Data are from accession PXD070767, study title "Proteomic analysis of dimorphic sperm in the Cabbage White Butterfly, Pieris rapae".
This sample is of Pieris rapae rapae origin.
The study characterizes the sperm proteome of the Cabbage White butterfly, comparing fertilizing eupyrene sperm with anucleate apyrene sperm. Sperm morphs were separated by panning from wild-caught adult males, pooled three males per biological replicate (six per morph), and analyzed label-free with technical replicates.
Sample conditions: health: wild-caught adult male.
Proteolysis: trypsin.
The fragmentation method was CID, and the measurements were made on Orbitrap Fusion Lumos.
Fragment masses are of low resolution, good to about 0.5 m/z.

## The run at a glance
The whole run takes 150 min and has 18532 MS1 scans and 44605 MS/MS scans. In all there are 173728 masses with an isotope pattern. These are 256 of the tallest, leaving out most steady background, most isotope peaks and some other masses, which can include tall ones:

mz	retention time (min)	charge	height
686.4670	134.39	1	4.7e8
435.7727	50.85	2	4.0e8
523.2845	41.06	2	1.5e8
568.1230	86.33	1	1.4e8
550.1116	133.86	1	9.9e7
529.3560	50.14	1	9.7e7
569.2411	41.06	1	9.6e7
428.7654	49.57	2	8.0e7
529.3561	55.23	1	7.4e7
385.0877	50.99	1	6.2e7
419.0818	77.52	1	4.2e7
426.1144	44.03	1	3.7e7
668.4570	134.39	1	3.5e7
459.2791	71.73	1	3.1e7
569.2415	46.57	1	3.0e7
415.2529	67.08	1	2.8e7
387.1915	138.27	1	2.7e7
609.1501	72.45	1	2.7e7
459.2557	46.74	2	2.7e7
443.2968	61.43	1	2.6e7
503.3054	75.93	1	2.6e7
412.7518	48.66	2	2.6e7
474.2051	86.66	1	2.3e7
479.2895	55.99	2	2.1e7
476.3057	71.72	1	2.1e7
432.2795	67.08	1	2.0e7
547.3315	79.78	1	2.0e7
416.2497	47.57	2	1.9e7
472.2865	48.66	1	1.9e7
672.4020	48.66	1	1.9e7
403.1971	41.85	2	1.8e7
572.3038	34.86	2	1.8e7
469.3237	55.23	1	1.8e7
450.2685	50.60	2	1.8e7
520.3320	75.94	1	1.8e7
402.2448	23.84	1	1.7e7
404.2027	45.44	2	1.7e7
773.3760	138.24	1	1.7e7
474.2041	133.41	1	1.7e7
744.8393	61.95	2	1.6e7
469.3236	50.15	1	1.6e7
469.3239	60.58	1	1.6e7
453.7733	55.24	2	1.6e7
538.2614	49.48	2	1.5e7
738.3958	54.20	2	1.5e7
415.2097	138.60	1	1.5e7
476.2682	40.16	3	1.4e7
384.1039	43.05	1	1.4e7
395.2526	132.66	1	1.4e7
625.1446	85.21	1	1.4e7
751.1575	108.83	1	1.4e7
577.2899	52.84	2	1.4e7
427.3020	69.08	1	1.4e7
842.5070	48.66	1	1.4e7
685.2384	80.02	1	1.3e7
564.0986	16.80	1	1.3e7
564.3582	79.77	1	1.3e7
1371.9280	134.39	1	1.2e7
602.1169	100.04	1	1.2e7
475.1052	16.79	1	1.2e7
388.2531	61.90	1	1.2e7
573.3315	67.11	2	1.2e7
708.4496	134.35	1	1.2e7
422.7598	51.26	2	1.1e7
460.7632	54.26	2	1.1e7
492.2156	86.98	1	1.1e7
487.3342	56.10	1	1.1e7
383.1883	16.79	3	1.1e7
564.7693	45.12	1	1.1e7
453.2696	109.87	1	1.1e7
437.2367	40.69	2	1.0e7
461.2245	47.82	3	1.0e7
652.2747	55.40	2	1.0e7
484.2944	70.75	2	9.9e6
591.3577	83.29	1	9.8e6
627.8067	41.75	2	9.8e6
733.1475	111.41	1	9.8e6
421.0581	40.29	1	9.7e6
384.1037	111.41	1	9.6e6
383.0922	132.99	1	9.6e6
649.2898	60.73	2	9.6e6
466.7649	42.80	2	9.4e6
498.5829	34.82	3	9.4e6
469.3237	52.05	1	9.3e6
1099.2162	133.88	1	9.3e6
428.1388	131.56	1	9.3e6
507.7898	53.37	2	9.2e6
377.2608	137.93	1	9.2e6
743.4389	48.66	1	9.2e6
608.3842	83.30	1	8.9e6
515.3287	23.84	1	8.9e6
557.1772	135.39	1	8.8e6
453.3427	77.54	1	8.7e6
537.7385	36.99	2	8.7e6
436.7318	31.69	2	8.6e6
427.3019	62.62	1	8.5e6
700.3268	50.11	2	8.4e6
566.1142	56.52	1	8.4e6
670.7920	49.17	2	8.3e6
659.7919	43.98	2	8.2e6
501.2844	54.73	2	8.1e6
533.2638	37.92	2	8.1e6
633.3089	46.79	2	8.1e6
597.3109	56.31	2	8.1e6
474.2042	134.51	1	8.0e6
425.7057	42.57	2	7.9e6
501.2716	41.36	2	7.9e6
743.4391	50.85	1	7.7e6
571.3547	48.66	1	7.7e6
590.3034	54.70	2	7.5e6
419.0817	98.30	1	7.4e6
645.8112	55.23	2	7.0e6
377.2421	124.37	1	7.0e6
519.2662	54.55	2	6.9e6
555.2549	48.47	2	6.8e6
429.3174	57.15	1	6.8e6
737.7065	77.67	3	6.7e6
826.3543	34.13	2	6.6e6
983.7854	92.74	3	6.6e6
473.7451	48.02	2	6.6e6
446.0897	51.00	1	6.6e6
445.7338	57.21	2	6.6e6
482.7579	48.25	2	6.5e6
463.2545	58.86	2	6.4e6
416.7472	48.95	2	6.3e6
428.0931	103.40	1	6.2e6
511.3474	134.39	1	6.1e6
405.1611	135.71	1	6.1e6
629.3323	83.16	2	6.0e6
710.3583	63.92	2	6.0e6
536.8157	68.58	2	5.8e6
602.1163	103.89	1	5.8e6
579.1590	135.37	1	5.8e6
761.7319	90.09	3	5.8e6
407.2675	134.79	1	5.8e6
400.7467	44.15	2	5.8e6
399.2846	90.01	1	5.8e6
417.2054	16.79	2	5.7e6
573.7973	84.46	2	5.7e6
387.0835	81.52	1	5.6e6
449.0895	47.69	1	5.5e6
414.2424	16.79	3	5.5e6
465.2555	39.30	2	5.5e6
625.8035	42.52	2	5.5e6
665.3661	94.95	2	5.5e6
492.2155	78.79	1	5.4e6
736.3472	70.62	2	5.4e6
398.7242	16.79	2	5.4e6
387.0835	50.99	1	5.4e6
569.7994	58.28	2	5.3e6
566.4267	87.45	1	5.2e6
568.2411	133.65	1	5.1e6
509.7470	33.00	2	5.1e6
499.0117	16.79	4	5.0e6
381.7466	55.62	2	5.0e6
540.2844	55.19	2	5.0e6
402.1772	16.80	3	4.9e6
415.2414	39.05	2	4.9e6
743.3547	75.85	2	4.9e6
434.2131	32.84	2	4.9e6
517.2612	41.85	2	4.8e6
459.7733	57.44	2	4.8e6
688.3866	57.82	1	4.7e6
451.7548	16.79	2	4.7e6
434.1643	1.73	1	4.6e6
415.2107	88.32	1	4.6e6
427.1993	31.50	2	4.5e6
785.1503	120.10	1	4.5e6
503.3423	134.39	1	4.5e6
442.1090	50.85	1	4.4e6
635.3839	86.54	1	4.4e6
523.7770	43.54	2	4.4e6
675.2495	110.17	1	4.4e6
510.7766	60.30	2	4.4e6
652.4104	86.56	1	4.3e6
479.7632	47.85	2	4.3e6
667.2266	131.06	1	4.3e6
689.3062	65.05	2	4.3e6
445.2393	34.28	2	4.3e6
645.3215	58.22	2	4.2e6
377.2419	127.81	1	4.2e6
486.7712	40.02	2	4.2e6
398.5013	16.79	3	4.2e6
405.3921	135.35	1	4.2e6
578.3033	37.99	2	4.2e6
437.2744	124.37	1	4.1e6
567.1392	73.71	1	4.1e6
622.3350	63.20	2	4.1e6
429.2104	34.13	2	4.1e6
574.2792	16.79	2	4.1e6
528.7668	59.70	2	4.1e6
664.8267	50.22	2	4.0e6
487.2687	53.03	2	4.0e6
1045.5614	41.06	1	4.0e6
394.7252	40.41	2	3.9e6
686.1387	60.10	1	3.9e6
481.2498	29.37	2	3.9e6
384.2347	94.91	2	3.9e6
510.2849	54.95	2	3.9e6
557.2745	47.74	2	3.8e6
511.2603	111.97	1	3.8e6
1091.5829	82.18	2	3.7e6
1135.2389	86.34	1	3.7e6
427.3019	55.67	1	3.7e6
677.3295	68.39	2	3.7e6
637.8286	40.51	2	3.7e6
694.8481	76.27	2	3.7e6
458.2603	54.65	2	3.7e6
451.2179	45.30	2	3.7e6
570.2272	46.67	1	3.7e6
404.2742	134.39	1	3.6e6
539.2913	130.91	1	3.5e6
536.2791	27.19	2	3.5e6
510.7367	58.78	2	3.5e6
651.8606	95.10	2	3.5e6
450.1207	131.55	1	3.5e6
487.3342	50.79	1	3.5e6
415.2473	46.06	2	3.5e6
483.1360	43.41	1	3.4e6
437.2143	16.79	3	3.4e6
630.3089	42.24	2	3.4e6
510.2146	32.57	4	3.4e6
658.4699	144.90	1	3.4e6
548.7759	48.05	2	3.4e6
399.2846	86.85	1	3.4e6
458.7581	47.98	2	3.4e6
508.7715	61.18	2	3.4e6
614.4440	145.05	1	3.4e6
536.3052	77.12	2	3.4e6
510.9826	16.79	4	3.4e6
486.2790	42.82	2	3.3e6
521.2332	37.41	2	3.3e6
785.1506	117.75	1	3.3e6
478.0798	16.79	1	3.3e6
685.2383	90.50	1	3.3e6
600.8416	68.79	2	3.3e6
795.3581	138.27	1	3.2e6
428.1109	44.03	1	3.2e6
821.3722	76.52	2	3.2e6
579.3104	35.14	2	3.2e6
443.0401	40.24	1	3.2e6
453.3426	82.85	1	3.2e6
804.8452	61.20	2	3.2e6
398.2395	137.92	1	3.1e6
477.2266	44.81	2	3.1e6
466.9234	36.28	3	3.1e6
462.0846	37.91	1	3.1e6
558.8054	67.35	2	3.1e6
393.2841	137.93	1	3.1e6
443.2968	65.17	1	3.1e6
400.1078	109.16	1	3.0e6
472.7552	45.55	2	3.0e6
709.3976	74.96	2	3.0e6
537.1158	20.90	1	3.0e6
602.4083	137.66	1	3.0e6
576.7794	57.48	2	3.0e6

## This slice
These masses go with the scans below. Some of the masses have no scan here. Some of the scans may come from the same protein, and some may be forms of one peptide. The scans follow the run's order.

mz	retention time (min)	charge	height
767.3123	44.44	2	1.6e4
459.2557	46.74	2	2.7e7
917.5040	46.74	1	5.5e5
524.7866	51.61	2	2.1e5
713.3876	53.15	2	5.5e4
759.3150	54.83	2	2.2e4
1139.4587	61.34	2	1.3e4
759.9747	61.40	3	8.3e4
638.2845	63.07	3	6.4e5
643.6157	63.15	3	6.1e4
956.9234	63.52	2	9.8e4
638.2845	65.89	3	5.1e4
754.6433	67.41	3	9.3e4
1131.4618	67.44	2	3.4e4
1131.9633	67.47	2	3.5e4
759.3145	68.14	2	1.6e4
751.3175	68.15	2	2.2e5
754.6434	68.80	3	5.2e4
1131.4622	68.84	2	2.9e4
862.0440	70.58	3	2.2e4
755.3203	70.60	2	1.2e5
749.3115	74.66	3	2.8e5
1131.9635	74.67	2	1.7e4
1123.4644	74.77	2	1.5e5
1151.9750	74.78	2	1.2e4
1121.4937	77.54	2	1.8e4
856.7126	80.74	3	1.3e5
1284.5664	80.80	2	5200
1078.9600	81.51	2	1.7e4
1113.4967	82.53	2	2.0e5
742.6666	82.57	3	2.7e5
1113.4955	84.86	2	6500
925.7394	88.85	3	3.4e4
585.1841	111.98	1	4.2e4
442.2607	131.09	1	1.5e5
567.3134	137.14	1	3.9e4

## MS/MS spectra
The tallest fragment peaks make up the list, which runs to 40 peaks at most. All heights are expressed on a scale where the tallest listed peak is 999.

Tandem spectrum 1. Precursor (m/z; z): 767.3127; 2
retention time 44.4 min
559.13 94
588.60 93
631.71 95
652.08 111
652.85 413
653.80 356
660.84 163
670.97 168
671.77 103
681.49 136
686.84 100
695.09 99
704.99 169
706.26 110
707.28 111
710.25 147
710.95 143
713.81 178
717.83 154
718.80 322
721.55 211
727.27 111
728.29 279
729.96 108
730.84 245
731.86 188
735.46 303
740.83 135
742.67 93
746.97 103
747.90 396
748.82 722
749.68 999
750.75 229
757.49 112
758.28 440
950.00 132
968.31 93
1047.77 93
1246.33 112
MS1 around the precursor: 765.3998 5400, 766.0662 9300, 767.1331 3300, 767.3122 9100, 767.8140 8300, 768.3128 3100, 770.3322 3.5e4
Assigned peaks:
y5: 559.13
y6: 706.26
y8: 968.31
y10: 1246.33
y11++: 681.49
b6-H2O: 695.09
parent-H2O++: 758.28
Assignment: TADDYM[+15.9949]DM[+15.9949]EGVVR
ID confidence: 0.90

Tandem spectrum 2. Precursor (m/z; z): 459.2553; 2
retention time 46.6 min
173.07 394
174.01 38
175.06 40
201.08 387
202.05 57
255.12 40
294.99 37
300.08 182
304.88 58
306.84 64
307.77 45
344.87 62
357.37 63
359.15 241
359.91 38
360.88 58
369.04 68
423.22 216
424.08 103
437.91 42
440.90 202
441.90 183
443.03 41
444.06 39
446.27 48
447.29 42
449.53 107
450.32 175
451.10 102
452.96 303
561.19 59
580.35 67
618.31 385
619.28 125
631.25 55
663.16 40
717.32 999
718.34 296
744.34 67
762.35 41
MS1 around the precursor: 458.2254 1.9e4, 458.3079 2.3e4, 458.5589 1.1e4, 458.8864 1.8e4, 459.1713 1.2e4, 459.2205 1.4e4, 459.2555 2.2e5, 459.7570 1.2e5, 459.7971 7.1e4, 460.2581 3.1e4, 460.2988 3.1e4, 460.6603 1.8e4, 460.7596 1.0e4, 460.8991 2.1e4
Assigned peaks:
y1: 175.06
y3: 359.15
y4: 446.27
y5: 561.19
y6: 618.31
y7: 717.32
b2: 201.08
b3: 300.08
a2: 173.07
parent-H2O++: 450.32
y6 M+1: 619.28
y7 M+1: 718.34
Assignment: SIVGDSIAR
ID confidence: 0.99

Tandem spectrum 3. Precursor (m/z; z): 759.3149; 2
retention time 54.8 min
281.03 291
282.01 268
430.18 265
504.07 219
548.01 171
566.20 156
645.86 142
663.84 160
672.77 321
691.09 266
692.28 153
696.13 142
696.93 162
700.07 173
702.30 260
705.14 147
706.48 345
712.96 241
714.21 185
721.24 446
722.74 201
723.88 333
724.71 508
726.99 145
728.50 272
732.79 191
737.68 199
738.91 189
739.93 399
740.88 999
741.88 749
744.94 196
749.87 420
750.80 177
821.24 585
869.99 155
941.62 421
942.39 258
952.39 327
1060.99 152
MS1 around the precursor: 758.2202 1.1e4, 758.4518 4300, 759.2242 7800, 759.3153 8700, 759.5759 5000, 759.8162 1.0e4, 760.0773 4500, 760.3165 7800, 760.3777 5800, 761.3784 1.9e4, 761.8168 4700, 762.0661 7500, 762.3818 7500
Assigned peaks:
y4: 430.18
y6: 706.48
y7: 821.24
y8: 952.39
b5: 566.20
b5-H2O: 548.01
parent-H2O++: 749.87
Assignment: TADDYMDM[+15.9949]EGVVR
ID confidence: 0.90

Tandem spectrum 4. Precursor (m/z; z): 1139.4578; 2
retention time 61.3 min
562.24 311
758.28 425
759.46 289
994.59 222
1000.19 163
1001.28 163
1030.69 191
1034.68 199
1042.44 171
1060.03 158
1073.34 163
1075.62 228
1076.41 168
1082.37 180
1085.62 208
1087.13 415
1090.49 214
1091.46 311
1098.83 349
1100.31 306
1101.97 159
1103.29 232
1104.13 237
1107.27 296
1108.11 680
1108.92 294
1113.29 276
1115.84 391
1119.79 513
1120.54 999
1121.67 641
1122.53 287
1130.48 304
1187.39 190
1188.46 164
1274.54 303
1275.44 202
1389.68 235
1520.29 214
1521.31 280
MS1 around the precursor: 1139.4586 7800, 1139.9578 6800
Assigned peaks:
y5: 562.24
y7: 758.28
y11: 1187.39
y12: 1274.54
y13: 1389.68
y18++: 1030.69
y19++: 1104.13
b9: 1091.46
b13: 1520.29
b9-H2O: 1073.34
y11 M+1: 1188.46
y12 M+1: 1275.44
Assignment: AM[+15.9949]TDC[+57.0215]FM[+15.9949]DSGPC[+57.0215]DPVSQSLK
ID confidence: 0.90

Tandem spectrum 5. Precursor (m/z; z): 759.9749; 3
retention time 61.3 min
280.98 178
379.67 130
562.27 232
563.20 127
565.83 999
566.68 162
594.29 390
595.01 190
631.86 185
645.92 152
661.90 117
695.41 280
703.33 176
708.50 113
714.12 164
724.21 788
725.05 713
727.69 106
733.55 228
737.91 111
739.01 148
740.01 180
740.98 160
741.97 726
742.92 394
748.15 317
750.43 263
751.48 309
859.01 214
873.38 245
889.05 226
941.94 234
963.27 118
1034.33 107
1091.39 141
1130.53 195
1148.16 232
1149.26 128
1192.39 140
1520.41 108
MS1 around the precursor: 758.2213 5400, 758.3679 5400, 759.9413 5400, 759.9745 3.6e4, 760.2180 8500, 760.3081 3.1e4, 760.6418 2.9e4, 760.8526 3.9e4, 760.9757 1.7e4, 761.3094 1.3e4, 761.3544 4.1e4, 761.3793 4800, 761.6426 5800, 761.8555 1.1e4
Same neutral mass as scan 4, at another charge and at about the same time. The peaks in common include scan 4's b9, b13 and y5.
Assigned peaks:
y5: 562.27
y7++: 379.67
y8: 873.38
y10: 1130.53
y10++: 565.83
y11++: 594.29
y13++: 695.41
b5: 595.01
b6: 741.97
b7: 889.05
b9: 1091.39
b10: 1148.16
b12++: 703.33
b13: 1520.41
b15++: 859.01
b6-H2O: 724.21
b13-H2O++: 751.48
a6: 714.12
b6 M+1: 742.92
b10 M+1: 1149.26
Assignment: AM[+15.9949]TDC[+57.0215]FM[+15.9949]DSGPC[+57.0215]DPVSQSLK
ID confidence: 0.90

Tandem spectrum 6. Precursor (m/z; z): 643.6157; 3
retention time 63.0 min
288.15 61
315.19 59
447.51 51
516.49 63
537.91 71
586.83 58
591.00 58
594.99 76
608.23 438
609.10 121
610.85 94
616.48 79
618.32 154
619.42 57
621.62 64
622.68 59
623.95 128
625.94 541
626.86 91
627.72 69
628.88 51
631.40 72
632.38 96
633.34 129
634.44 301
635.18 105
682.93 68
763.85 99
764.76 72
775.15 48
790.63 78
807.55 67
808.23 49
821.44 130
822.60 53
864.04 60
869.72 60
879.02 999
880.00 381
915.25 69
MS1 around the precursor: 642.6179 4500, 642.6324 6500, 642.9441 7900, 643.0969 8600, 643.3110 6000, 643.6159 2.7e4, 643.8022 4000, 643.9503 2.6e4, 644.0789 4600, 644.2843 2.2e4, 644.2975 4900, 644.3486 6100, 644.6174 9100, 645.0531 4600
Assigned peaks:
y3: 315.19
y13++: 763.85
y14++: 821.44
y15++: 879.02
b3: 288.15
Assignment: TADDYM[+15.9949]DMEGVVRDPAK
ID confidence: 0.60
Other contenders: TADDYMDM[+15.9949]EGVVRDPAK (confidence 0.30)

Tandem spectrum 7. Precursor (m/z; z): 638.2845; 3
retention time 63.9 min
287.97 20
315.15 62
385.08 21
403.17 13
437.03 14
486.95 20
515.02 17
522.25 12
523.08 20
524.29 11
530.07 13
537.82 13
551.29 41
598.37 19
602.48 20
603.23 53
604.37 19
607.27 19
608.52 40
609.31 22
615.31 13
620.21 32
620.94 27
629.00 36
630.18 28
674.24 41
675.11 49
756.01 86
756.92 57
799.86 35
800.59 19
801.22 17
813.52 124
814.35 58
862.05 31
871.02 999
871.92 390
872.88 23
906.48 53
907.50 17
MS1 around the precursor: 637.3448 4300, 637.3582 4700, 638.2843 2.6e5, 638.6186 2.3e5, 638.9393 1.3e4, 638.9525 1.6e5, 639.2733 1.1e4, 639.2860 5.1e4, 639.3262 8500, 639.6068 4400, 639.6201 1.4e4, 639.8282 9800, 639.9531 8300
Assigned peaks:
y3: 315.15
y10++: 551.29
y12++: 674.24
y13++: 756.01
y14++: 813.52
y15++: 871.02
y16++: 906.48
b14++: 799.86
b4-H2O: 385.08
Assignment: TADDYMDMEGVVRDPAK
ID confidence: 0.99

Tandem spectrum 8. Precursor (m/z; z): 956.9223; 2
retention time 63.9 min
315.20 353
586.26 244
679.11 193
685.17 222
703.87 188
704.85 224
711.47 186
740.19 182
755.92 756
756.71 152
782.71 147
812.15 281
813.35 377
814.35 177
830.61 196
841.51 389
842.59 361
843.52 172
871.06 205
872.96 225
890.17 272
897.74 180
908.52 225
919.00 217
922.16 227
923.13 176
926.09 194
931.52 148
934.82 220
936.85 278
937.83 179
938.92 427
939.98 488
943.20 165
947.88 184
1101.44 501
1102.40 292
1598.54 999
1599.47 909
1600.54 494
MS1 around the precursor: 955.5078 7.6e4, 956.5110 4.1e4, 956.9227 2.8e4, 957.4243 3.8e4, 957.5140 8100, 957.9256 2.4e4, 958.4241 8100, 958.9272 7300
Same neutral mass as scan 7, in a different charge state and at about the same time. The peaks in common include that scan's y3, y13++, y14++ and y15++.
Assigned peaks:
y3: 315.20
y5: 586.26
y6: 685.17
y8: 841.51
y10: 1101.44
y13++: 755.92
y14++: 813.35
y15++: 871.06
b7: 812.15
b8: 943.20
b14: 1598.54
b6-H2O: 679.11
parent-H2O++: 947.88
y10 M+1: 1102.40
b14 M+1: 1599.47
Assignment: TADDYMDMEGVVRDPAK
ID confidence: 0.99

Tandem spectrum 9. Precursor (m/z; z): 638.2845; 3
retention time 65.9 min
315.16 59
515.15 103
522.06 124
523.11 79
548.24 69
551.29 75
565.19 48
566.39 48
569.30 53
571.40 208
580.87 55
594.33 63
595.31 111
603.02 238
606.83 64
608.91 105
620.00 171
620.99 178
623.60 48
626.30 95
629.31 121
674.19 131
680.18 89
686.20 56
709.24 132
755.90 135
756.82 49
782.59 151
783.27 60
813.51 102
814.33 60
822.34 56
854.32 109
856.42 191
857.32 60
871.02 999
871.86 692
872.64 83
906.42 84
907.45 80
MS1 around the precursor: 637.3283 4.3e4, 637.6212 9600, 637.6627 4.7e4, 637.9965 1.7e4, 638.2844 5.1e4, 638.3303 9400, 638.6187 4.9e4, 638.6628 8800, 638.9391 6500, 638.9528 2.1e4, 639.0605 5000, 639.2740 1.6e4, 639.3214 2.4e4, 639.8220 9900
The same precursor as scan 7, but 2 min later. Recurring here: scan 7's y3, y10++, y12++, y13++, y14++, y15++ and y16++.
Assigned peaks:
y3: 315.16
y10++: 551.29
y11++: 608.91
y12++: 674.19
y13++: 755.90
y14++: 813.51
y15++: 871.02
y16++: 906.42
b5: 566.39
b10++: 565.19
y5-NH3: 569.30
b5-H2O: 548.24
Assignment: TADDYMDMEGVVRDPAK
ID confidence: 0.99

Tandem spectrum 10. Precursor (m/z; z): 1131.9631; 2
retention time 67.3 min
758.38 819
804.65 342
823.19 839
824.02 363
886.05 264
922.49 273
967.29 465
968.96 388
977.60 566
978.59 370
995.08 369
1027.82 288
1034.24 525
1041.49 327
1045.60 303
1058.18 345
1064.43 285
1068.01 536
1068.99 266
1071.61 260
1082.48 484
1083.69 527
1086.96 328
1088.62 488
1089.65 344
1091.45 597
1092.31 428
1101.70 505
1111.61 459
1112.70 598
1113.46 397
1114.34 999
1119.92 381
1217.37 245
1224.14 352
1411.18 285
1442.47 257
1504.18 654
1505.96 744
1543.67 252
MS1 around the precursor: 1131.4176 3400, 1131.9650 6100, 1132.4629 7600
Assigned peaks:
y7: 758.38
y16++: 922.49
Assignment: AMTDC[+57.0215]FM[+15.9949]DSGPC[+57.0215]DPVSQSLK picked at isotope +1
ID confidence: 0.55

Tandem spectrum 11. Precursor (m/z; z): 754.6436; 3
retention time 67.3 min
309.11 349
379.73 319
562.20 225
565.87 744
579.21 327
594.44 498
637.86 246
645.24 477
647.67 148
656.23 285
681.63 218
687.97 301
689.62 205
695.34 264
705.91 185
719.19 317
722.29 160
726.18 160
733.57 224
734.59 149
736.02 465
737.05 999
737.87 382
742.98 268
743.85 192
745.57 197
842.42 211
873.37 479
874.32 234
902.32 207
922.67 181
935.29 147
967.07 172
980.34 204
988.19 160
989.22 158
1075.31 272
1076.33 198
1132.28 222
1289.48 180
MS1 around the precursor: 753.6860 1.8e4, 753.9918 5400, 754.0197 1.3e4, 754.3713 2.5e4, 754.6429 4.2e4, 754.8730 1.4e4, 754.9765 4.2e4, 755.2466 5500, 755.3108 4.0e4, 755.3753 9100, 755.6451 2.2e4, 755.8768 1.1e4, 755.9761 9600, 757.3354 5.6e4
Compared with scan 5, the neutral mass is about 15.99 Da lighter. Recurring here: scan 5's y5, y7++, y8, y10++ and y11++. Moved by the same mass: that scan's b5 to 579.21, b6 to 726.18, b9 to 1075.31, b10 to 1132.28.
Assigned peaks:
y5: 562.20
y7++: 379.73
y8: 873.37
y10++: 565.87
y11++: 594.44
y12++: 637.86
y15++: 842.42
y16++: 922.67
y17++: 980.34
b5: 579.21
b6: 726.18
b8: 988.19
b9: 1075.31
b10: 1132.28
b12++ or y13++: 695.34
y8 M+1: 874.32
b9 M+1: 1076.33
Assignment: AMTDC[+57.0215]FM[+15.9949]DSGPC[+57.0215]DPVSQSLK
ID confidence: 0.95

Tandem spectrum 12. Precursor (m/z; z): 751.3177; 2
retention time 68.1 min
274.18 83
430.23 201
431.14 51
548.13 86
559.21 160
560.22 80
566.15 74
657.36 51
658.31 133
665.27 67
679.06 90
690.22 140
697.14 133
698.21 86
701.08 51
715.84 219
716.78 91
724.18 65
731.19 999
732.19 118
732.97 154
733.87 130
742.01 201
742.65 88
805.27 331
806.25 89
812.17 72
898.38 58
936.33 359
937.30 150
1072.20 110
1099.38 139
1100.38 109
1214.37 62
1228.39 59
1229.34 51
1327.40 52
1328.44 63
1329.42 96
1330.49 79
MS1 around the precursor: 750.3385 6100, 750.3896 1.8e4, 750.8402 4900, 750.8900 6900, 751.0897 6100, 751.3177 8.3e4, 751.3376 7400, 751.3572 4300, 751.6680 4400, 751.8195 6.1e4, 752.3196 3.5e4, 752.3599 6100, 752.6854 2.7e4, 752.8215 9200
Against scan 3, the neutral mass is about 15.99 Da lighter. The peaks in common include scan 3's b5 and y4. Shifted by that mass: that scan's y6 to 690.22, y7 to 805.27, y8 to 936.33.
Assigned peaks:
y2: 274.18
y4: 430.23
y5: 559.21
y6: 690.22
y7: 805.27
y8: 936.33
y9: 1099.38
y10: 1214.37
y11: 1329.42
y11++: 665.27
b5: 566.15
b6: 697.14
b7: 812.17
b9: 1072.20
b11: 1228.39
b12: 1327.40
b5-H2O: 548.13
b6-H2O: 679.06
parent-H2O++: 742.01
y4 M+1: 431.14
y5 M+1: 560.22
y7 M+1: 806.25
y8 M+1: 937.30
y9 M+1: 1100.38
b11 M+1: 1229.34
y11 M+1: 1330.49
Assignment: TADDYMDMEGVVR
ID confidence: 0.99

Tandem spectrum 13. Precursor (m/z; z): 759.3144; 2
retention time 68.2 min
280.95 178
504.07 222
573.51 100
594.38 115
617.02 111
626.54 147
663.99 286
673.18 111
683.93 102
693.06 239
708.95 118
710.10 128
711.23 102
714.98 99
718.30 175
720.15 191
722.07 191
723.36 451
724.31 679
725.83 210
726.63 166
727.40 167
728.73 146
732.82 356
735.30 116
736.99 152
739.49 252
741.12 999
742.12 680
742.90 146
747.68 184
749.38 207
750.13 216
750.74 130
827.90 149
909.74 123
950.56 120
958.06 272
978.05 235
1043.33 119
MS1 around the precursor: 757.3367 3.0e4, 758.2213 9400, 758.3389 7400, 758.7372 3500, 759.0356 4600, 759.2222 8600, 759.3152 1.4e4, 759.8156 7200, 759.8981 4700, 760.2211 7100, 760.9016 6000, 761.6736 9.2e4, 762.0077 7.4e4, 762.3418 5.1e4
Assigned peaks:
y12++: 708.95
parent-H2O++: 750.13
Assignment: TADDYM[+15.9949]DMEGVVR
ID confidence: 0.65
Other contenders: TADDYMDM[+15.9949]EGVVR (confidence 0.20)

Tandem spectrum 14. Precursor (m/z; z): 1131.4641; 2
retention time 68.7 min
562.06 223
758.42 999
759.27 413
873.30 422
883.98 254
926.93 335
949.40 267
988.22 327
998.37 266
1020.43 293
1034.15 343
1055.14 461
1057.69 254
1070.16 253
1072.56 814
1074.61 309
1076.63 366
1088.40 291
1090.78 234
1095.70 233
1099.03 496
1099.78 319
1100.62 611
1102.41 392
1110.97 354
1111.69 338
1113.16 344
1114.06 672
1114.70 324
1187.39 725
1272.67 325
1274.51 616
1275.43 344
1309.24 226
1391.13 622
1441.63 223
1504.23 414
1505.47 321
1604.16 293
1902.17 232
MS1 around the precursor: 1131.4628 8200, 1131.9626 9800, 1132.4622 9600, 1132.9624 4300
Compared with scan 4, the neutral mass is about 15.99 Da lighter. Recurring here: scan 4's y5, y7, y11 and y12. Shifted by that mass, divided by the ion's charge: scan 4's b13 to 1504.23, y19++ to 1095.70.
Assigned peaks:
y5: 562.06
y7: 758.42
y11: 1187.39
y12: 1274.51
y19++: 1095.70
b8: 988.22
b13: 1504.23
y8 or b7: 873.30
y7 M+1: 759.27
y12 M+1: 1275.43
Assignment: AMTDC[+57.0215]FM[+15.9949]DSGPC[+57.0215]DPVSQSLK
ID confidence: 0.50
Other contenders: AM[+15.9949]TDC[+57.0215]FMDSGPC[+57.0215]DPVSQSLK (confidence 0.35)

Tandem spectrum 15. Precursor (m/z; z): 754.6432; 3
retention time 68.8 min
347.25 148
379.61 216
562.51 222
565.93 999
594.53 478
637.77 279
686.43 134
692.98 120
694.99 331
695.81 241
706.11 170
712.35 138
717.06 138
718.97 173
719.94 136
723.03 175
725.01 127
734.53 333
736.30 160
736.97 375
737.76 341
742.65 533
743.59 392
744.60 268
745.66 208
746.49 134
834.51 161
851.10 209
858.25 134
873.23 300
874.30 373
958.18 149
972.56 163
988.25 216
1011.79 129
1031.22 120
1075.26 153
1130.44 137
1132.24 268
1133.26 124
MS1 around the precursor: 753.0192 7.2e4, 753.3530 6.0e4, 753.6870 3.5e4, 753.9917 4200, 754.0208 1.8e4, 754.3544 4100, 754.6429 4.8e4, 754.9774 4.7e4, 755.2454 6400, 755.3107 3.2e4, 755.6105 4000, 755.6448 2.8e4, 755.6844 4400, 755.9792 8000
Same precursor as scan 11. A modification may sit on another residue here, which would move the fragments between the two sites. The peaks in common include that scan's b8, b9, b10, y5, y10++, y11++ and y12++.
Assigned peaks:
y3: 347.25
y5: 562.51
y10: 1130.44
y10++: 565.93
y11++: 594.53
y12++: 637.77
y15++: 834.51
b8: 988.25
b9: 1075.26
b10: 1132.24
b15++: 851.10
b17++: 958.18
y13-H2O++ or b12-H2O++: 686.43
b12++ or y13++: 694.99
b7 or y8: 873.23
b10 M+1: 1133.26
Assignment: AM[+15.9949]TDC[+57.0215]FMDSGPC[+57.0215]DPVSQSLK
ID confidence: 0.75
Other contenders: AMTDC[+57.0215]FM[+15.9949]DSGPC[+57.0215]DPVSQSLK (confidence 0.15)

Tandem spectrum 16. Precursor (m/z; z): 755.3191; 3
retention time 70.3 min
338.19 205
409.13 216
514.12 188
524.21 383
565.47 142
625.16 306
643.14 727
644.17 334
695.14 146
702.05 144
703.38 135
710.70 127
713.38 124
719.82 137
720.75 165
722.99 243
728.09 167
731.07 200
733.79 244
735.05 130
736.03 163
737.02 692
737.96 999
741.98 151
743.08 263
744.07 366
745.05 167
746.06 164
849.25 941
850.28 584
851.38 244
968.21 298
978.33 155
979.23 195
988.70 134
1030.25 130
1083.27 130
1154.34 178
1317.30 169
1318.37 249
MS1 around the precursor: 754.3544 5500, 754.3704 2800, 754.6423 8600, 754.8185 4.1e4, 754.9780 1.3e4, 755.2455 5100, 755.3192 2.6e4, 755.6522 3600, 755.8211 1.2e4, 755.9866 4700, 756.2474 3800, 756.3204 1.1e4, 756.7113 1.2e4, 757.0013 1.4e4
Assigned peaks: no assignments
Assignment: no reliable match

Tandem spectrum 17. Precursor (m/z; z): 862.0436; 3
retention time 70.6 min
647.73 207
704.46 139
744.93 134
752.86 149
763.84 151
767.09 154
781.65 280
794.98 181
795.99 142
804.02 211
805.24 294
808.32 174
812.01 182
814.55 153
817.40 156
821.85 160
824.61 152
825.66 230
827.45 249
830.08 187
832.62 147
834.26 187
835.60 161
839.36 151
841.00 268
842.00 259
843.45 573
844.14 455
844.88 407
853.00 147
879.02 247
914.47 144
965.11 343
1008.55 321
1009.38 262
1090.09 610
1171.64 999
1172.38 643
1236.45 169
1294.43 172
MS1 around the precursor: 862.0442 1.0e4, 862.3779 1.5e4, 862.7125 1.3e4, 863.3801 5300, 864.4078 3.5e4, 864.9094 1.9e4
Assigned peaks:
y13++: 763.84
y14++: 821.85
y15++: 879.02
y16++: 914.47
y17++: 965.11
y18++: 1008.55
y19++: 1090.09
y20++: 1171.64
y20+++: 781.65
y21++: 1236.45
y21+++ or y8-NH3: 824.61
Assignment: IEYYSTADDYM[+15.9949]DMEGVVRDPAK
ID confidence: 0.50
Other contenders: IEYYSTADDYMDM[+15.9949]EGVVRDPAK (confidence 0.40)

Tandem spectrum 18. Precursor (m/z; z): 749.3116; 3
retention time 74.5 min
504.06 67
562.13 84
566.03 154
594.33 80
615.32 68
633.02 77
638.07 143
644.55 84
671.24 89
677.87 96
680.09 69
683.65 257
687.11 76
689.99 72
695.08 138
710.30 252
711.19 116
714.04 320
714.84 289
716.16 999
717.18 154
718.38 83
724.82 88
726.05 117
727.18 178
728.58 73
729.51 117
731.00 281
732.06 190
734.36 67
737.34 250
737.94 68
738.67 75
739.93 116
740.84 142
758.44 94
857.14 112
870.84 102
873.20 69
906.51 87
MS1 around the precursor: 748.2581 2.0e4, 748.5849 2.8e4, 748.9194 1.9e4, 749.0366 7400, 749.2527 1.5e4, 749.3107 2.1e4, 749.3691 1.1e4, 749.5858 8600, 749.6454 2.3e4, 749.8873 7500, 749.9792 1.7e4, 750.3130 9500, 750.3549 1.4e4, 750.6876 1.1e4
Relative to scan 11, the neutral mass is about 16.00 Da lighter. The peaks in common include scan 11's b6, y5, y8, y10++, y11++ and y12++.
Assigned peaks:
y5: 562.13
y7: 758.44
y8: 873.20
y10++: 566.03
y11++: 594.33
y12++: 638.07
b6: 726.05
b7: 857.14
b12++: 687.11
Assignment: AMTDC[+57.0215]FMDSGPC[+57.0215]DPVSQSLK
ID confidence: 0.90

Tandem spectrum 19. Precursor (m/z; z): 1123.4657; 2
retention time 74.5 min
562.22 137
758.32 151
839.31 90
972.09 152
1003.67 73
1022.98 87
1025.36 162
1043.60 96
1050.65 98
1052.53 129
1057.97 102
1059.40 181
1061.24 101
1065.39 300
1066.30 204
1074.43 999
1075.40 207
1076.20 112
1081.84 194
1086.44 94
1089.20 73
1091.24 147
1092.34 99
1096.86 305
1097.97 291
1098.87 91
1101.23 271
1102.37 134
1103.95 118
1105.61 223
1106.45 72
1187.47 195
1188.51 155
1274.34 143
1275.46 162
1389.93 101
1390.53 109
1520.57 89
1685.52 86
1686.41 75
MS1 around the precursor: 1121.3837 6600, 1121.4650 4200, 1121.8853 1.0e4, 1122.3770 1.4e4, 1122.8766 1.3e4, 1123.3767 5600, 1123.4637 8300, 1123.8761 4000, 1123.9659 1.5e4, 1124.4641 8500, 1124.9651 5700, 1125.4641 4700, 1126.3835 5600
Compared with scan 4, the neutral mass is about 31.98 Da lighter. The peaks in common include that scan's y5, y7, y11 and y12. Shifted by that mass: that scan's b9 to 1059.40.
Assigned peaks:
y5: 562.22
y7: 758.32
y11: 1187.47
y12: 1274.34
y14: 1520.57
b9: 1059.40
b7-H2O: 839.31
b8 or y17++: 972.09
y11 M+1: 1188.51
Assignment: AMTDC[+57.0215]FMDSGPC[+57.0215]DPVSQSLK
ID confidence: 0.90

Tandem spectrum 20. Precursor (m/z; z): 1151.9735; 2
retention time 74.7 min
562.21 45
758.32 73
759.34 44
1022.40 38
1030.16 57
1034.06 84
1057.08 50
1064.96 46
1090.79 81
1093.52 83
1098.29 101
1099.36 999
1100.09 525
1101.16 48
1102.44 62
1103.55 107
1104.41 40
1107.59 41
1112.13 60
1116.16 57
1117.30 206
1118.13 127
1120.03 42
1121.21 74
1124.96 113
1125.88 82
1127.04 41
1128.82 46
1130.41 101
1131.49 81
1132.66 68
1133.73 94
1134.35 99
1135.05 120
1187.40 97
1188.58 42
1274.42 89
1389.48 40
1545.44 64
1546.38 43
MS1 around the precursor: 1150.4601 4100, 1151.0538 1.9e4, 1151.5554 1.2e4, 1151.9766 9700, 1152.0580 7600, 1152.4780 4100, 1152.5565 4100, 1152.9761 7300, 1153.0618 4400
Assigned peaks:
y5: 562.21
y7: 758.32
y10: 1130.41
y11: 1187.40
y12: 1274.42
y13: 1389.48
y18++: 1022.40
b9: 1116.16
b13: 1545.44
b9-H2O: 1098.29
y7 M+1: 759.34
y10 M+1: 1131.49
y11 M+1: 1188.58
b13 M+1: 1546.38
Assignment: [+57.0215]-AMTDC[+57.0215]FMDSGPC[+57.0215]DPVSQSLK
ID confidence: 0.40

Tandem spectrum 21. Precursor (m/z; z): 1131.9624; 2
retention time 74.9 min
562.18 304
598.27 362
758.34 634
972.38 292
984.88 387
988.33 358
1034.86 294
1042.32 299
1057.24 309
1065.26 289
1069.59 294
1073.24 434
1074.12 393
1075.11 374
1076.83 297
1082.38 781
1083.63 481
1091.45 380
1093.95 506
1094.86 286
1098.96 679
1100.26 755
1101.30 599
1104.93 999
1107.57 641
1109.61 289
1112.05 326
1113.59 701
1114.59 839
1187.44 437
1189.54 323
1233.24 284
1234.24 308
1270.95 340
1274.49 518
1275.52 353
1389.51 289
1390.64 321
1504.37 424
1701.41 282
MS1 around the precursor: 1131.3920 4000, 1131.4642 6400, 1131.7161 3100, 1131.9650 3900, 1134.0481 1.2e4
Assigned peaks:
y5: 562.18
y7: 758.34
y11: 1187.44
y12: 1274.49
y13: 1389.51
y17++: 972.38
b8: 988.33
b13: 1504.37
b9-H2O: 1057.24
y12 M+1: 1275.52
Assignment: AM[+15.9949]TDC[+57.0215]FMDSGPC[+57.0215]DPVSQSLK picked at isotope +1
ID confidence: 0.55
Other contenders: AMTDC[+57.0215]FM[+15.9949]DSGPC[+57.0215]DPVSQSLK picked at isotope +1 (confidence 0.30)

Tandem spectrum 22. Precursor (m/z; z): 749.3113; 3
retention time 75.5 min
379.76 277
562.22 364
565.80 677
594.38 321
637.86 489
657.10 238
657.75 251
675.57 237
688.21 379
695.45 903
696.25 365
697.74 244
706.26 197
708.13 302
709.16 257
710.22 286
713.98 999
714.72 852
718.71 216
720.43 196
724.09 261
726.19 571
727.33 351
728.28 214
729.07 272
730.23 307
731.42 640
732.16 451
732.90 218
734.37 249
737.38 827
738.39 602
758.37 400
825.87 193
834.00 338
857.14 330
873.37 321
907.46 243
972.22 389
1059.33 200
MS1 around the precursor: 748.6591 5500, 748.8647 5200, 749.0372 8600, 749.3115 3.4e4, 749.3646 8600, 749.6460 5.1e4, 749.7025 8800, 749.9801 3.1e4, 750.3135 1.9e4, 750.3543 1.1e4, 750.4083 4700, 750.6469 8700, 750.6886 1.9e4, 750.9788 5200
The same precursor as scan 18. Shared peaks include scan 18's b6, b7, y5, y7, y8, y10++, y11++ and y12++.
Assigned peaks:
y5: 562.22
y7: 758.37
y7++: 379.76
y8: 873.37
y10++: 565.80
y11++: 594.38
y12++: 637.86
y13++: 695.45
b6: 726.19
b7: 857.14
b8: 972.22
b9: 1059.33
b6-H2O: 708.13
b6 M+1: 727.33
Assignment: AMTDC[+57.0215]FMDSGPC[+57.0215]DPVSQSLK
ID confidence: 0.90

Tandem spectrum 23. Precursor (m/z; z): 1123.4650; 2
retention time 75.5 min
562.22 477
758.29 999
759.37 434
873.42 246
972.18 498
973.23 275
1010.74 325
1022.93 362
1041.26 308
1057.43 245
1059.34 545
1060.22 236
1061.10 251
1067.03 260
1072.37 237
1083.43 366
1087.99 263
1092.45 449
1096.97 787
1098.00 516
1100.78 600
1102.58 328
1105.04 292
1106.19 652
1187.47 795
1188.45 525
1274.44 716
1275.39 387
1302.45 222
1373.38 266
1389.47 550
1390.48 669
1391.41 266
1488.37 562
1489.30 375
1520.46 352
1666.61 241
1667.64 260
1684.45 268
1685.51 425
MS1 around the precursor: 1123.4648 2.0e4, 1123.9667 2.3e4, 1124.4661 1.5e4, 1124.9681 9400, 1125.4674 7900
The same precursor as scan 19. Recurring here: scan 19's b9, y5, y7, y11, y12 and y14.
Assigned peaks:
y5: 562.22
y7: 758.29
y8: 873.42
y11: 1187.47
y12: 1274.44
y13: 1389.47
y14: 1520.46
y15: 1667.64
y19++: 1087.99
b8: 972.18
b9: 1059.34
b12: 1373.38
b13: 1488.37
b15: 1684.45
b9-H2O: 1041.26
b15-H2O: 1666.61
y7 M+1: 759.37
b8 M+1: 973.23
b9 M+1: 1060.22
y11 M+1: 1188.45
y12 M+1: 1275.39
b13 M+1: 1489.30
Assignment: AMTDC[+57.0215]FMDSGPC[+57.0215]DPVSQSLK
ID confidence: 0.90

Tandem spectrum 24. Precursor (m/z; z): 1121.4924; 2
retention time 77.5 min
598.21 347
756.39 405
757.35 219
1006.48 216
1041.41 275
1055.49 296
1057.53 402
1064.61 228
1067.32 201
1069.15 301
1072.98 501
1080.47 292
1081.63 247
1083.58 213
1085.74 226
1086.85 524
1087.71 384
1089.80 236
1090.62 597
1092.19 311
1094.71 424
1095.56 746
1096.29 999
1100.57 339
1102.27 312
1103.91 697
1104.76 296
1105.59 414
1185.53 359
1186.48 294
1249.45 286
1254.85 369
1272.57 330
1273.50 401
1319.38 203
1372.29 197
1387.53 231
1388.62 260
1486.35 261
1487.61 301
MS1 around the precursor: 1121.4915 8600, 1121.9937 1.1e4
Assigned peaks:
y7: 756.39
y11: 1185.53
y12: 1272.57
y13: 1387.53
b9: 1057.53
b13: 1486.35
b10-H2O: 1096.29
y7 M+1: 757.35
y11 M+1: 1186.48
Assignment: AM[+15.9949]TDC[+57.0215]FLDSGPC[+57.0215]DPIAQSIK
ID confidence: 0.90

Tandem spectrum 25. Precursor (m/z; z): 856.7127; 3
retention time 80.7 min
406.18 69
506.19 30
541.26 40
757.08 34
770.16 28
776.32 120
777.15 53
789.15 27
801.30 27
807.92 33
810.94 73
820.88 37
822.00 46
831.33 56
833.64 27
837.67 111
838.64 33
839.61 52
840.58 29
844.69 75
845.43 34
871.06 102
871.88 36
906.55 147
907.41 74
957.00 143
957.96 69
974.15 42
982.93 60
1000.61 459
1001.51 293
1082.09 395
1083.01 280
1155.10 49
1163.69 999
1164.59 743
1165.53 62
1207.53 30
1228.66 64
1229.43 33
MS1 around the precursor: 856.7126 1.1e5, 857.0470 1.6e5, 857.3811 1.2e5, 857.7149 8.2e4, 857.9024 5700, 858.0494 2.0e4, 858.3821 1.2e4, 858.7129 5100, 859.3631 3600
Assigned peaks:
y15++: 871.06
y16++: 906.55
y17++: 957.00
y18++: 1000.61
y19++: 1082.09
y20++: 1163.69
y20+++: 776.32
b3: 406.18
b17-H2O++: 982.93
Assignment: IEYYSTADDYMDMEGVVRDPAK
ID confidence: 0.90

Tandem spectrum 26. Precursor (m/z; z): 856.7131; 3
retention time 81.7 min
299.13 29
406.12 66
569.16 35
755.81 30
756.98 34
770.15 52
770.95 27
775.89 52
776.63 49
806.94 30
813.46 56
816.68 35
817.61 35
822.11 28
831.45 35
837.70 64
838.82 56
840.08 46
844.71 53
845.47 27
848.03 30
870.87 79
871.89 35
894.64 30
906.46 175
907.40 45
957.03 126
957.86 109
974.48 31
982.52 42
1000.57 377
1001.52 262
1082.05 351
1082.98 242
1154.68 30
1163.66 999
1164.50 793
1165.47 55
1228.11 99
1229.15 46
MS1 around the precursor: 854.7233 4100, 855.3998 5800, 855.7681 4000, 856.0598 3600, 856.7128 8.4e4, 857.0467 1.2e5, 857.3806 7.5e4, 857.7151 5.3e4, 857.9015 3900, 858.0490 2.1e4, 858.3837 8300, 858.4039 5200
Same precursor as scan 25. The peaks in common include scan 25's b3, y15++, y16++, y17++, y18++, y19++ and y20++.
Assigned peaks:
y13++: 755.81
y15++: 870.87
y16++: 906.46
y17++: 957.03
y18++: 1000.57
y19++: 1082.05
y20++: 1163.66
y21++: 1228.11
b3: 406.12
Assignment: IEYYSTADDYMDMEGVVRDPAK
ID confidence: 0.90

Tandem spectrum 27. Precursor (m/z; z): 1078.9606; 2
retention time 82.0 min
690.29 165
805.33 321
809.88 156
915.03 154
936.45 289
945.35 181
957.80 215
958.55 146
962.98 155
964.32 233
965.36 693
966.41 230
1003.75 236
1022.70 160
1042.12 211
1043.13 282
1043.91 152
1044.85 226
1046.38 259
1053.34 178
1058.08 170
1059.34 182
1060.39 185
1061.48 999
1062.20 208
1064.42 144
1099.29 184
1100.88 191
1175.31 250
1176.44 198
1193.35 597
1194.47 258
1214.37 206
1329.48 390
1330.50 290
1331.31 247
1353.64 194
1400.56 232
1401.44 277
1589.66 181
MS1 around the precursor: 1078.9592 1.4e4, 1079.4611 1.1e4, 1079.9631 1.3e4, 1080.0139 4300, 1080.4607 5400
Relative to scan 12, the neutral mass is about 655.29 Da heavier. The peaks in common include that scan's y6, y7, y8, y10 and y11.
Assigned peaks:
y6: 690.29
y7: 805.33
y8: 936.45
y10: 1214.37
y11: 1329.48
y12: 1400.56
y16++: 957.80
y11 M+1: 1330.50
Assignment: IEYYSTADDYMDMEGVVR
ID confidence: 0.99

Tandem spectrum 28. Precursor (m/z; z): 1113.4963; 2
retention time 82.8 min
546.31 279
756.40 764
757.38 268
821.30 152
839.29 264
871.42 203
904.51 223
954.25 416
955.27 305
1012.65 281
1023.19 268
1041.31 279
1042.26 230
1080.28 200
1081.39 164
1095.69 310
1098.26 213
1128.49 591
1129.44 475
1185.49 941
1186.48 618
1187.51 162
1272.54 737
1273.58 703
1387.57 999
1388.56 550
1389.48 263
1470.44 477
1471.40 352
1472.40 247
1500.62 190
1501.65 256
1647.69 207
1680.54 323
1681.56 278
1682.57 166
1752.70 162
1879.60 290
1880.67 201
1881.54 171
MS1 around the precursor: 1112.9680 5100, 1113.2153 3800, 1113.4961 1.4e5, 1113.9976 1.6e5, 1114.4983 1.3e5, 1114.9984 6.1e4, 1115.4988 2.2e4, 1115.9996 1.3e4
Against scan 24, the neutral mass is about 15.99 Da lighter. Shared peaks include scan 24's y7, y11, y12 and y13. Shifted by that mass: scan 24's b9 to 1041.31, b13 to 1470.44.
Assigned peaks:
y5: 546.31
y7: 756.40
y8: 871.42
y10: 1128.49
y11: 1185.49
y12: 1272.54
y13: 1387.57
y14: 1500.62
y15: 1647.69
y16++: 904.51
y18++: 1012.65
b7: 839.29
b8: 954.25
b9: 1041.31
b10: 1098.26
b13: 1470.44
b15: 1680.54
b17: 1879.60
b7-H2O: 821.30
b9-H2O: 1023.19
b10-H2O: 1080.28
y7 M+1: 757.38
b8 M+1: 955.27
b9 M+1: 1042.26
b10-H2O M+1: 1081.39
y10 M+1: 1129.44
y11 M+1: 1186.48
y12 M+1: 1273.58
y13 M+1: 1388.56
b13 M+1: 1471.40
b15 M+1: 1681.56
b17 M+1: 1880.67
Assignment: AMTDC[+57.0215]FLDSGPC[+57.0215]DPIAQSIK
ID confidence: 0.99

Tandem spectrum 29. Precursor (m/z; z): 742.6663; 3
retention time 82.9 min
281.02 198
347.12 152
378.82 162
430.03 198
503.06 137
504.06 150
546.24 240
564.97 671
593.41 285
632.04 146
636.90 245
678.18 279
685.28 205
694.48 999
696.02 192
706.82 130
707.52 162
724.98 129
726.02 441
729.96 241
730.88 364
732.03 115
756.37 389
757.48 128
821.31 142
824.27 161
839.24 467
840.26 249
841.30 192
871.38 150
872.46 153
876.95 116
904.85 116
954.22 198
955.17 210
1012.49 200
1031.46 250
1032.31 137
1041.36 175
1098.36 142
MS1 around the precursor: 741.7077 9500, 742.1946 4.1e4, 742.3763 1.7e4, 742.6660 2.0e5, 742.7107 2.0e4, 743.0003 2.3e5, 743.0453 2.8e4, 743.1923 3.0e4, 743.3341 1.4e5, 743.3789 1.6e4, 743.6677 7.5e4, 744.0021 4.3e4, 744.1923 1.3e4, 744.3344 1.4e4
The same neutral mass as scan 28, in a different charge state and at about the same time. Recurring here: that scan's b8, b9, b10, y5, y7, y8, y16++ and y18++.
Assigned peaks:
y3: 347.12
y5: 546.24
y7: 756.37
y7++: 378.82
y8: 871.38
y9: 1031.46
y10++: 564.97
y11++: 593.41
y12++: 636.90
y13++: 694.48
y15++: 824.27
y16++: 904.85
y18++: 1012.49
b7: 839.24
b8: 954.22
b9: 1041.36
b10: 1098.36
b12++: 678.18
y13-H2O++: 685.28
b7-H2O: 821.31
y7 M+1: 757.48
b7 M+1: 840.26
y9 M+1: 1032.31
Assignment: AMTDC[+57.0215]FLDSGPC[+57.0215]DPIAQSIK
ID confidence: 0.99

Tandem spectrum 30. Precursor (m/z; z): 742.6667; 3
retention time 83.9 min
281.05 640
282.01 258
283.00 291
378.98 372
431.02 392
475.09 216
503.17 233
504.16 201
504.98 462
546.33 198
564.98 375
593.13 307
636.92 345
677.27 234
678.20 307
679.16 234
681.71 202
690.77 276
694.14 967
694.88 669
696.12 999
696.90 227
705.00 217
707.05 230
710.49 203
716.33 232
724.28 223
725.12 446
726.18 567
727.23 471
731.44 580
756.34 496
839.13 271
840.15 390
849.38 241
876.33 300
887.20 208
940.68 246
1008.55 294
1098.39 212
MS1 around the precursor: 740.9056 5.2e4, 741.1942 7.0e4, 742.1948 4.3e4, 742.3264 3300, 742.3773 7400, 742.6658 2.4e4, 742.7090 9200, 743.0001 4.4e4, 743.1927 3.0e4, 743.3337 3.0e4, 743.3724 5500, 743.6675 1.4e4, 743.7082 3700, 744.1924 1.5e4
Same neutral mass as scan 28, at another charge. Recurring here: that scan's b7, b10, y5 and y7.
Assigned peaks:
y4: 475.09
y5: 546.33
y7: 756.34
y10++: 564.98
y11++: 593.13
y12++: 636.92
y13++: 694.14
b6: 726.18
b7: 839.13
b10: 1098.39
b12++: 678.20
b16++: 876.33
b17++: 940.68
Assignment: AMTDC[+57.0215]FLDSGPC[+57.0215]DPIAQSIK
ID confidence: 0.90

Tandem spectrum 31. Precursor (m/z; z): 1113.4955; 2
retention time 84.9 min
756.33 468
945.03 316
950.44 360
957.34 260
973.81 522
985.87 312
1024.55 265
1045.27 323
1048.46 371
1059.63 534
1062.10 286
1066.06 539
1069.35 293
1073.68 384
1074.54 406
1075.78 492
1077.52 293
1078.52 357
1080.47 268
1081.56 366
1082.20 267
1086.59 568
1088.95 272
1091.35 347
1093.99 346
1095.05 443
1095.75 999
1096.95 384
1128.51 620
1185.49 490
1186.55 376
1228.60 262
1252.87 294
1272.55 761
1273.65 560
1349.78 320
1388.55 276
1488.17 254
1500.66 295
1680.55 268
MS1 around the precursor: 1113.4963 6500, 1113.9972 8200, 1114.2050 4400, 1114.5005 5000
The same precursor as scan 28, but 2 min later. The peaks in common include scan 28's b15, y7, y10, y11, y12 and y14.
Assigned peaks:
y7: 756.33
y10: 1128.51
y11: 1185.49
y12: 1272.55
y14: 1500.66
b15: 1680.55
b10-H2O: 1080.47
y11 M+1: 1186.55
y12 M+1: 1273.65
Assignment: AMTDC[+57.0215]FLDSGPC[+57.0215]DPIAQSIK
ID confidence: 0.90

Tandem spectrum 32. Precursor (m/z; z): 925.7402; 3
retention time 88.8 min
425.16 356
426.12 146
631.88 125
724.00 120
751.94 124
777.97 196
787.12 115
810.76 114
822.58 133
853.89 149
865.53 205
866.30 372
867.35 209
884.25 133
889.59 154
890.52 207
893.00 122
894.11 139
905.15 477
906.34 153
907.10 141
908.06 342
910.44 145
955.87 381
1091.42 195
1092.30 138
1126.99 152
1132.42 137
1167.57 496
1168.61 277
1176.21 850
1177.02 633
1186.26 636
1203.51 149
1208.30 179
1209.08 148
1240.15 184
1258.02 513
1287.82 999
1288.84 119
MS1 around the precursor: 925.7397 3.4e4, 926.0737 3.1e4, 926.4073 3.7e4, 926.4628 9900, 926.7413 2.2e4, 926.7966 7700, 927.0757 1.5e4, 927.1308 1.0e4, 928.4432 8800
Assigned peaks:
y3: 425.16
y9: 1132.42
y10: 1203.51
y16++: 955.87
y20++: 1208.30
y21++: 1258.02
b7: 866.30
b9: 1091.42
b11++: 631.88
b13++: 787.12
b14++: 822.58
b20++: 1176.21
b21++: 1240.15
b22+++: 865.53
b13-H2O++: 777.97
b7 M+1: 867.35
b9 M+1: 1092.30
Assignment: NFVDKFDPQGNYM[+15.9949]ANFM[+15.9949]EAVKDY
ID confidence: 0.95

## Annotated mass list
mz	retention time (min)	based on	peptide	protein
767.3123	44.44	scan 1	TADDYM[+15.9949]DM[+15.9949]EGVVR	Chemosensory protein 19 (A0A5B8GTG9)
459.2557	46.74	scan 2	SIVGDSIAR	a variant or close relative of Chemosensory protein 19 (A0A5B8GTG9)
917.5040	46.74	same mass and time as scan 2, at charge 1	SIVGDSIAR	a variant or close relative of Chemosensory protein 19 (A0A5B8GTG9)
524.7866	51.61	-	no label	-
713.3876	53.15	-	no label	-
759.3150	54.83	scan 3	TADDYMDM[+15.9949]EGVVR	Chemosensory protein 19 (A0A5B8GTG9)
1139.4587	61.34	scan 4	AM[+15.9949]TDC[+57.0215]FM[+15.9949]DSGPC[+57.0215]DPVSQSLK	a variant or close relative of Chemosensory protein 19 (A0A5B8GTG9)
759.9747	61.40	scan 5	AM[+15.9949]TDC[+57.0215]FM[+15.9949]DSGPC[+57.0215]DPVSQSLK	a variant or close relative of Chemosensory protein 19 (A0A5B8GTG9)
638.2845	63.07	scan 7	TADDYMDMEGVVRDPAK	Chemosensory protein 19 (A0A5B8GTG9)
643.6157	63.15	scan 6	TADDYM[+15.9949]DMEGVVRDPAK (site uncertain)	Chemosensory protein 19 (A0A5B8GTG9)
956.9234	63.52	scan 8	TADDYMDMEGVVRDPAK	Chemosensory protein 19 (A0A5B8GTG9)
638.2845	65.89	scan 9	TADDYMDMEGVVRDPAK	Chemosensory protein 19 (A0A5B8GTG9)
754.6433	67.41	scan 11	AMTDC[+57.0215]FM[+15.9949]DSGPC[+57.0215]DPVSQSLK	a variant or close relative of Chemosensory protein 19 (A0A5B8GTG9)
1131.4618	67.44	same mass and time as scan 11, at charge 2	AMTDC[+57.0215]FM[+15.9949]DSGPC[+57.0215]DPVSQSLK	a variant or close relative of Chemosensory protein 19 (A0A5B8GTG9)
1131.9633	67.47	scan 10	AMTDC[+57.0215]FM[+15.9949]DSGPC[+57.0215]DPVSQSLK picked at isotope +1 (uncertain)	a variant or close relative of Chemosensory protein 19 (A0A5B8GTG9), if the peptide is right
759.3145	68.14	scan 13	TADDYM[+15.9949]DMEGVVR (site uncertain)	Chemosensory protein 19 (A0A5B8GTG9)
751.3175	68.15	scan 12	TADDYMDMEGVVR	Chemosensory protein 19 (A0A5B8GTG9)
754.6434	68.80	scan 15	AM[+15.9949]TDC[+57.0215]FMDSGPC[+57.0215]DPVSQSLK (site uncertain)	a variant or close relative of Chemosensory protein 19 (A0A5B8GTG9)
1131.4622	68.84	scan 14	AMTDC[+57.0215]FM[+15.9949]DSGPC[+57.0215]DPVSQSLK (site uncertain)	a variant or close relative of Chemosensory protein 19 (A0A5B8GTG9)
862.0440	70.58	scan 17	IEYYSTADDYM[+15.9949]DMEGVVRDPAK (site uncertain)	Chemosensory protein 19 (A0A5B8GTG9)
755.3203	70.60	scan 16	no label	-
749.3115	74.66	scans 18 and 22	AMTDC[+57.0215]FMDSGPC[+57.0215]DPVSQSLK	a variant or close relative of Chemosensory protein 19 (A0A5B8GTG9)
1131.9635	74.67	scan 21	AM[+15.9949]TDC[+57.0215]FMDSGPC[+57.0215]DPVSQSLK picked at isotope +1 (site uncertain)	a variant or close relative of Chemosensory protein 19 (A0A5B8GTG9)
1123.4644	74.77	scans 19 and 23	AMTDC[+57.0215]FMDSGPC[+57.0215]DPVSQSLK	a variant or close relative of Chemosensory protein 19 (A0A5B8GTG9)
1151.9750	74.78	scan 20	[+57.0215]-AMTDC[+57.0215]FMDSGPC[+57.0215]DPVSQSLK (only a guess)	a variant or close relative of Chemosensory protein 19 (A0A5B8GTG9), if the peptide is right
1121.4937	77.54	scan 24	AM[+15.9949]TDC[+57.0215]FLDSGPC[+57.0215]DPIAQSIK	Chemosensory protein 19 (A0A5B8GTG9)
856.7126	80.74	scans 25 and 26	IEYYSTADDYMDMEGVVRDPAK	Chemosensory protein 19 (A0A5B8GTG9)
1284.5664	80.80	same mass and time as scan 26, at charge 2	IEYYSTADDYMDMEGVVRDPAK	Chemosensory protein 19 (A0A5B8GTG9)
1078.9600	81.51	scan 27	IEYYSTADDYMDMEGVVR	Chemosensory protein 19 (A0A5B8GTG9)
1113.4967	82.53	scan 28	AMTDC[+57.0215]FLDSGPC[+57.0215]DPIAQSIK	Chemosensory protein 19 (A0A5B8GTG9)
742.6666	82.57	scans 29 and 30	AMTDC[+57.0215]FLDSGPC[+57.0215]DPIAQSIK	Chemosensory protein 19 (A0A5B8GTG9)
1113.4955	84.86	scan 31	AMTDC[+57.0215]FLDSGPC[+57.0215]DPIAQSIK	Chemosensory protein 19 (A0A5B8GTG9)
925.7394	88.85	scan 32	NFVDKFDPQGNYM[+15.9949]ANFM[+15.9949]EAVKDY	a variant or close relative of Chemosensory protein 19 (A0A5B8GTG9)
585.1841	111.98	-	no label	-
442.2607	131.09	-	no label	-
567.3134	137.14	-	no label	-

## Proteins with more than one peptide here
- Scans 1, 2, 3, 4, 5, 6, 7, 8, 9, 11, 12, 13, 14, 15, 17, 18, 19, 21, 22, 23, 24, 25, 26, 27, 28, 29, 30, 31 and 32: 8 peptides of Chemosensory protein 19 (A0A5B8GTG9, Pieris rapae) or of its close relatives. Scans 10 and 20 may belong here too.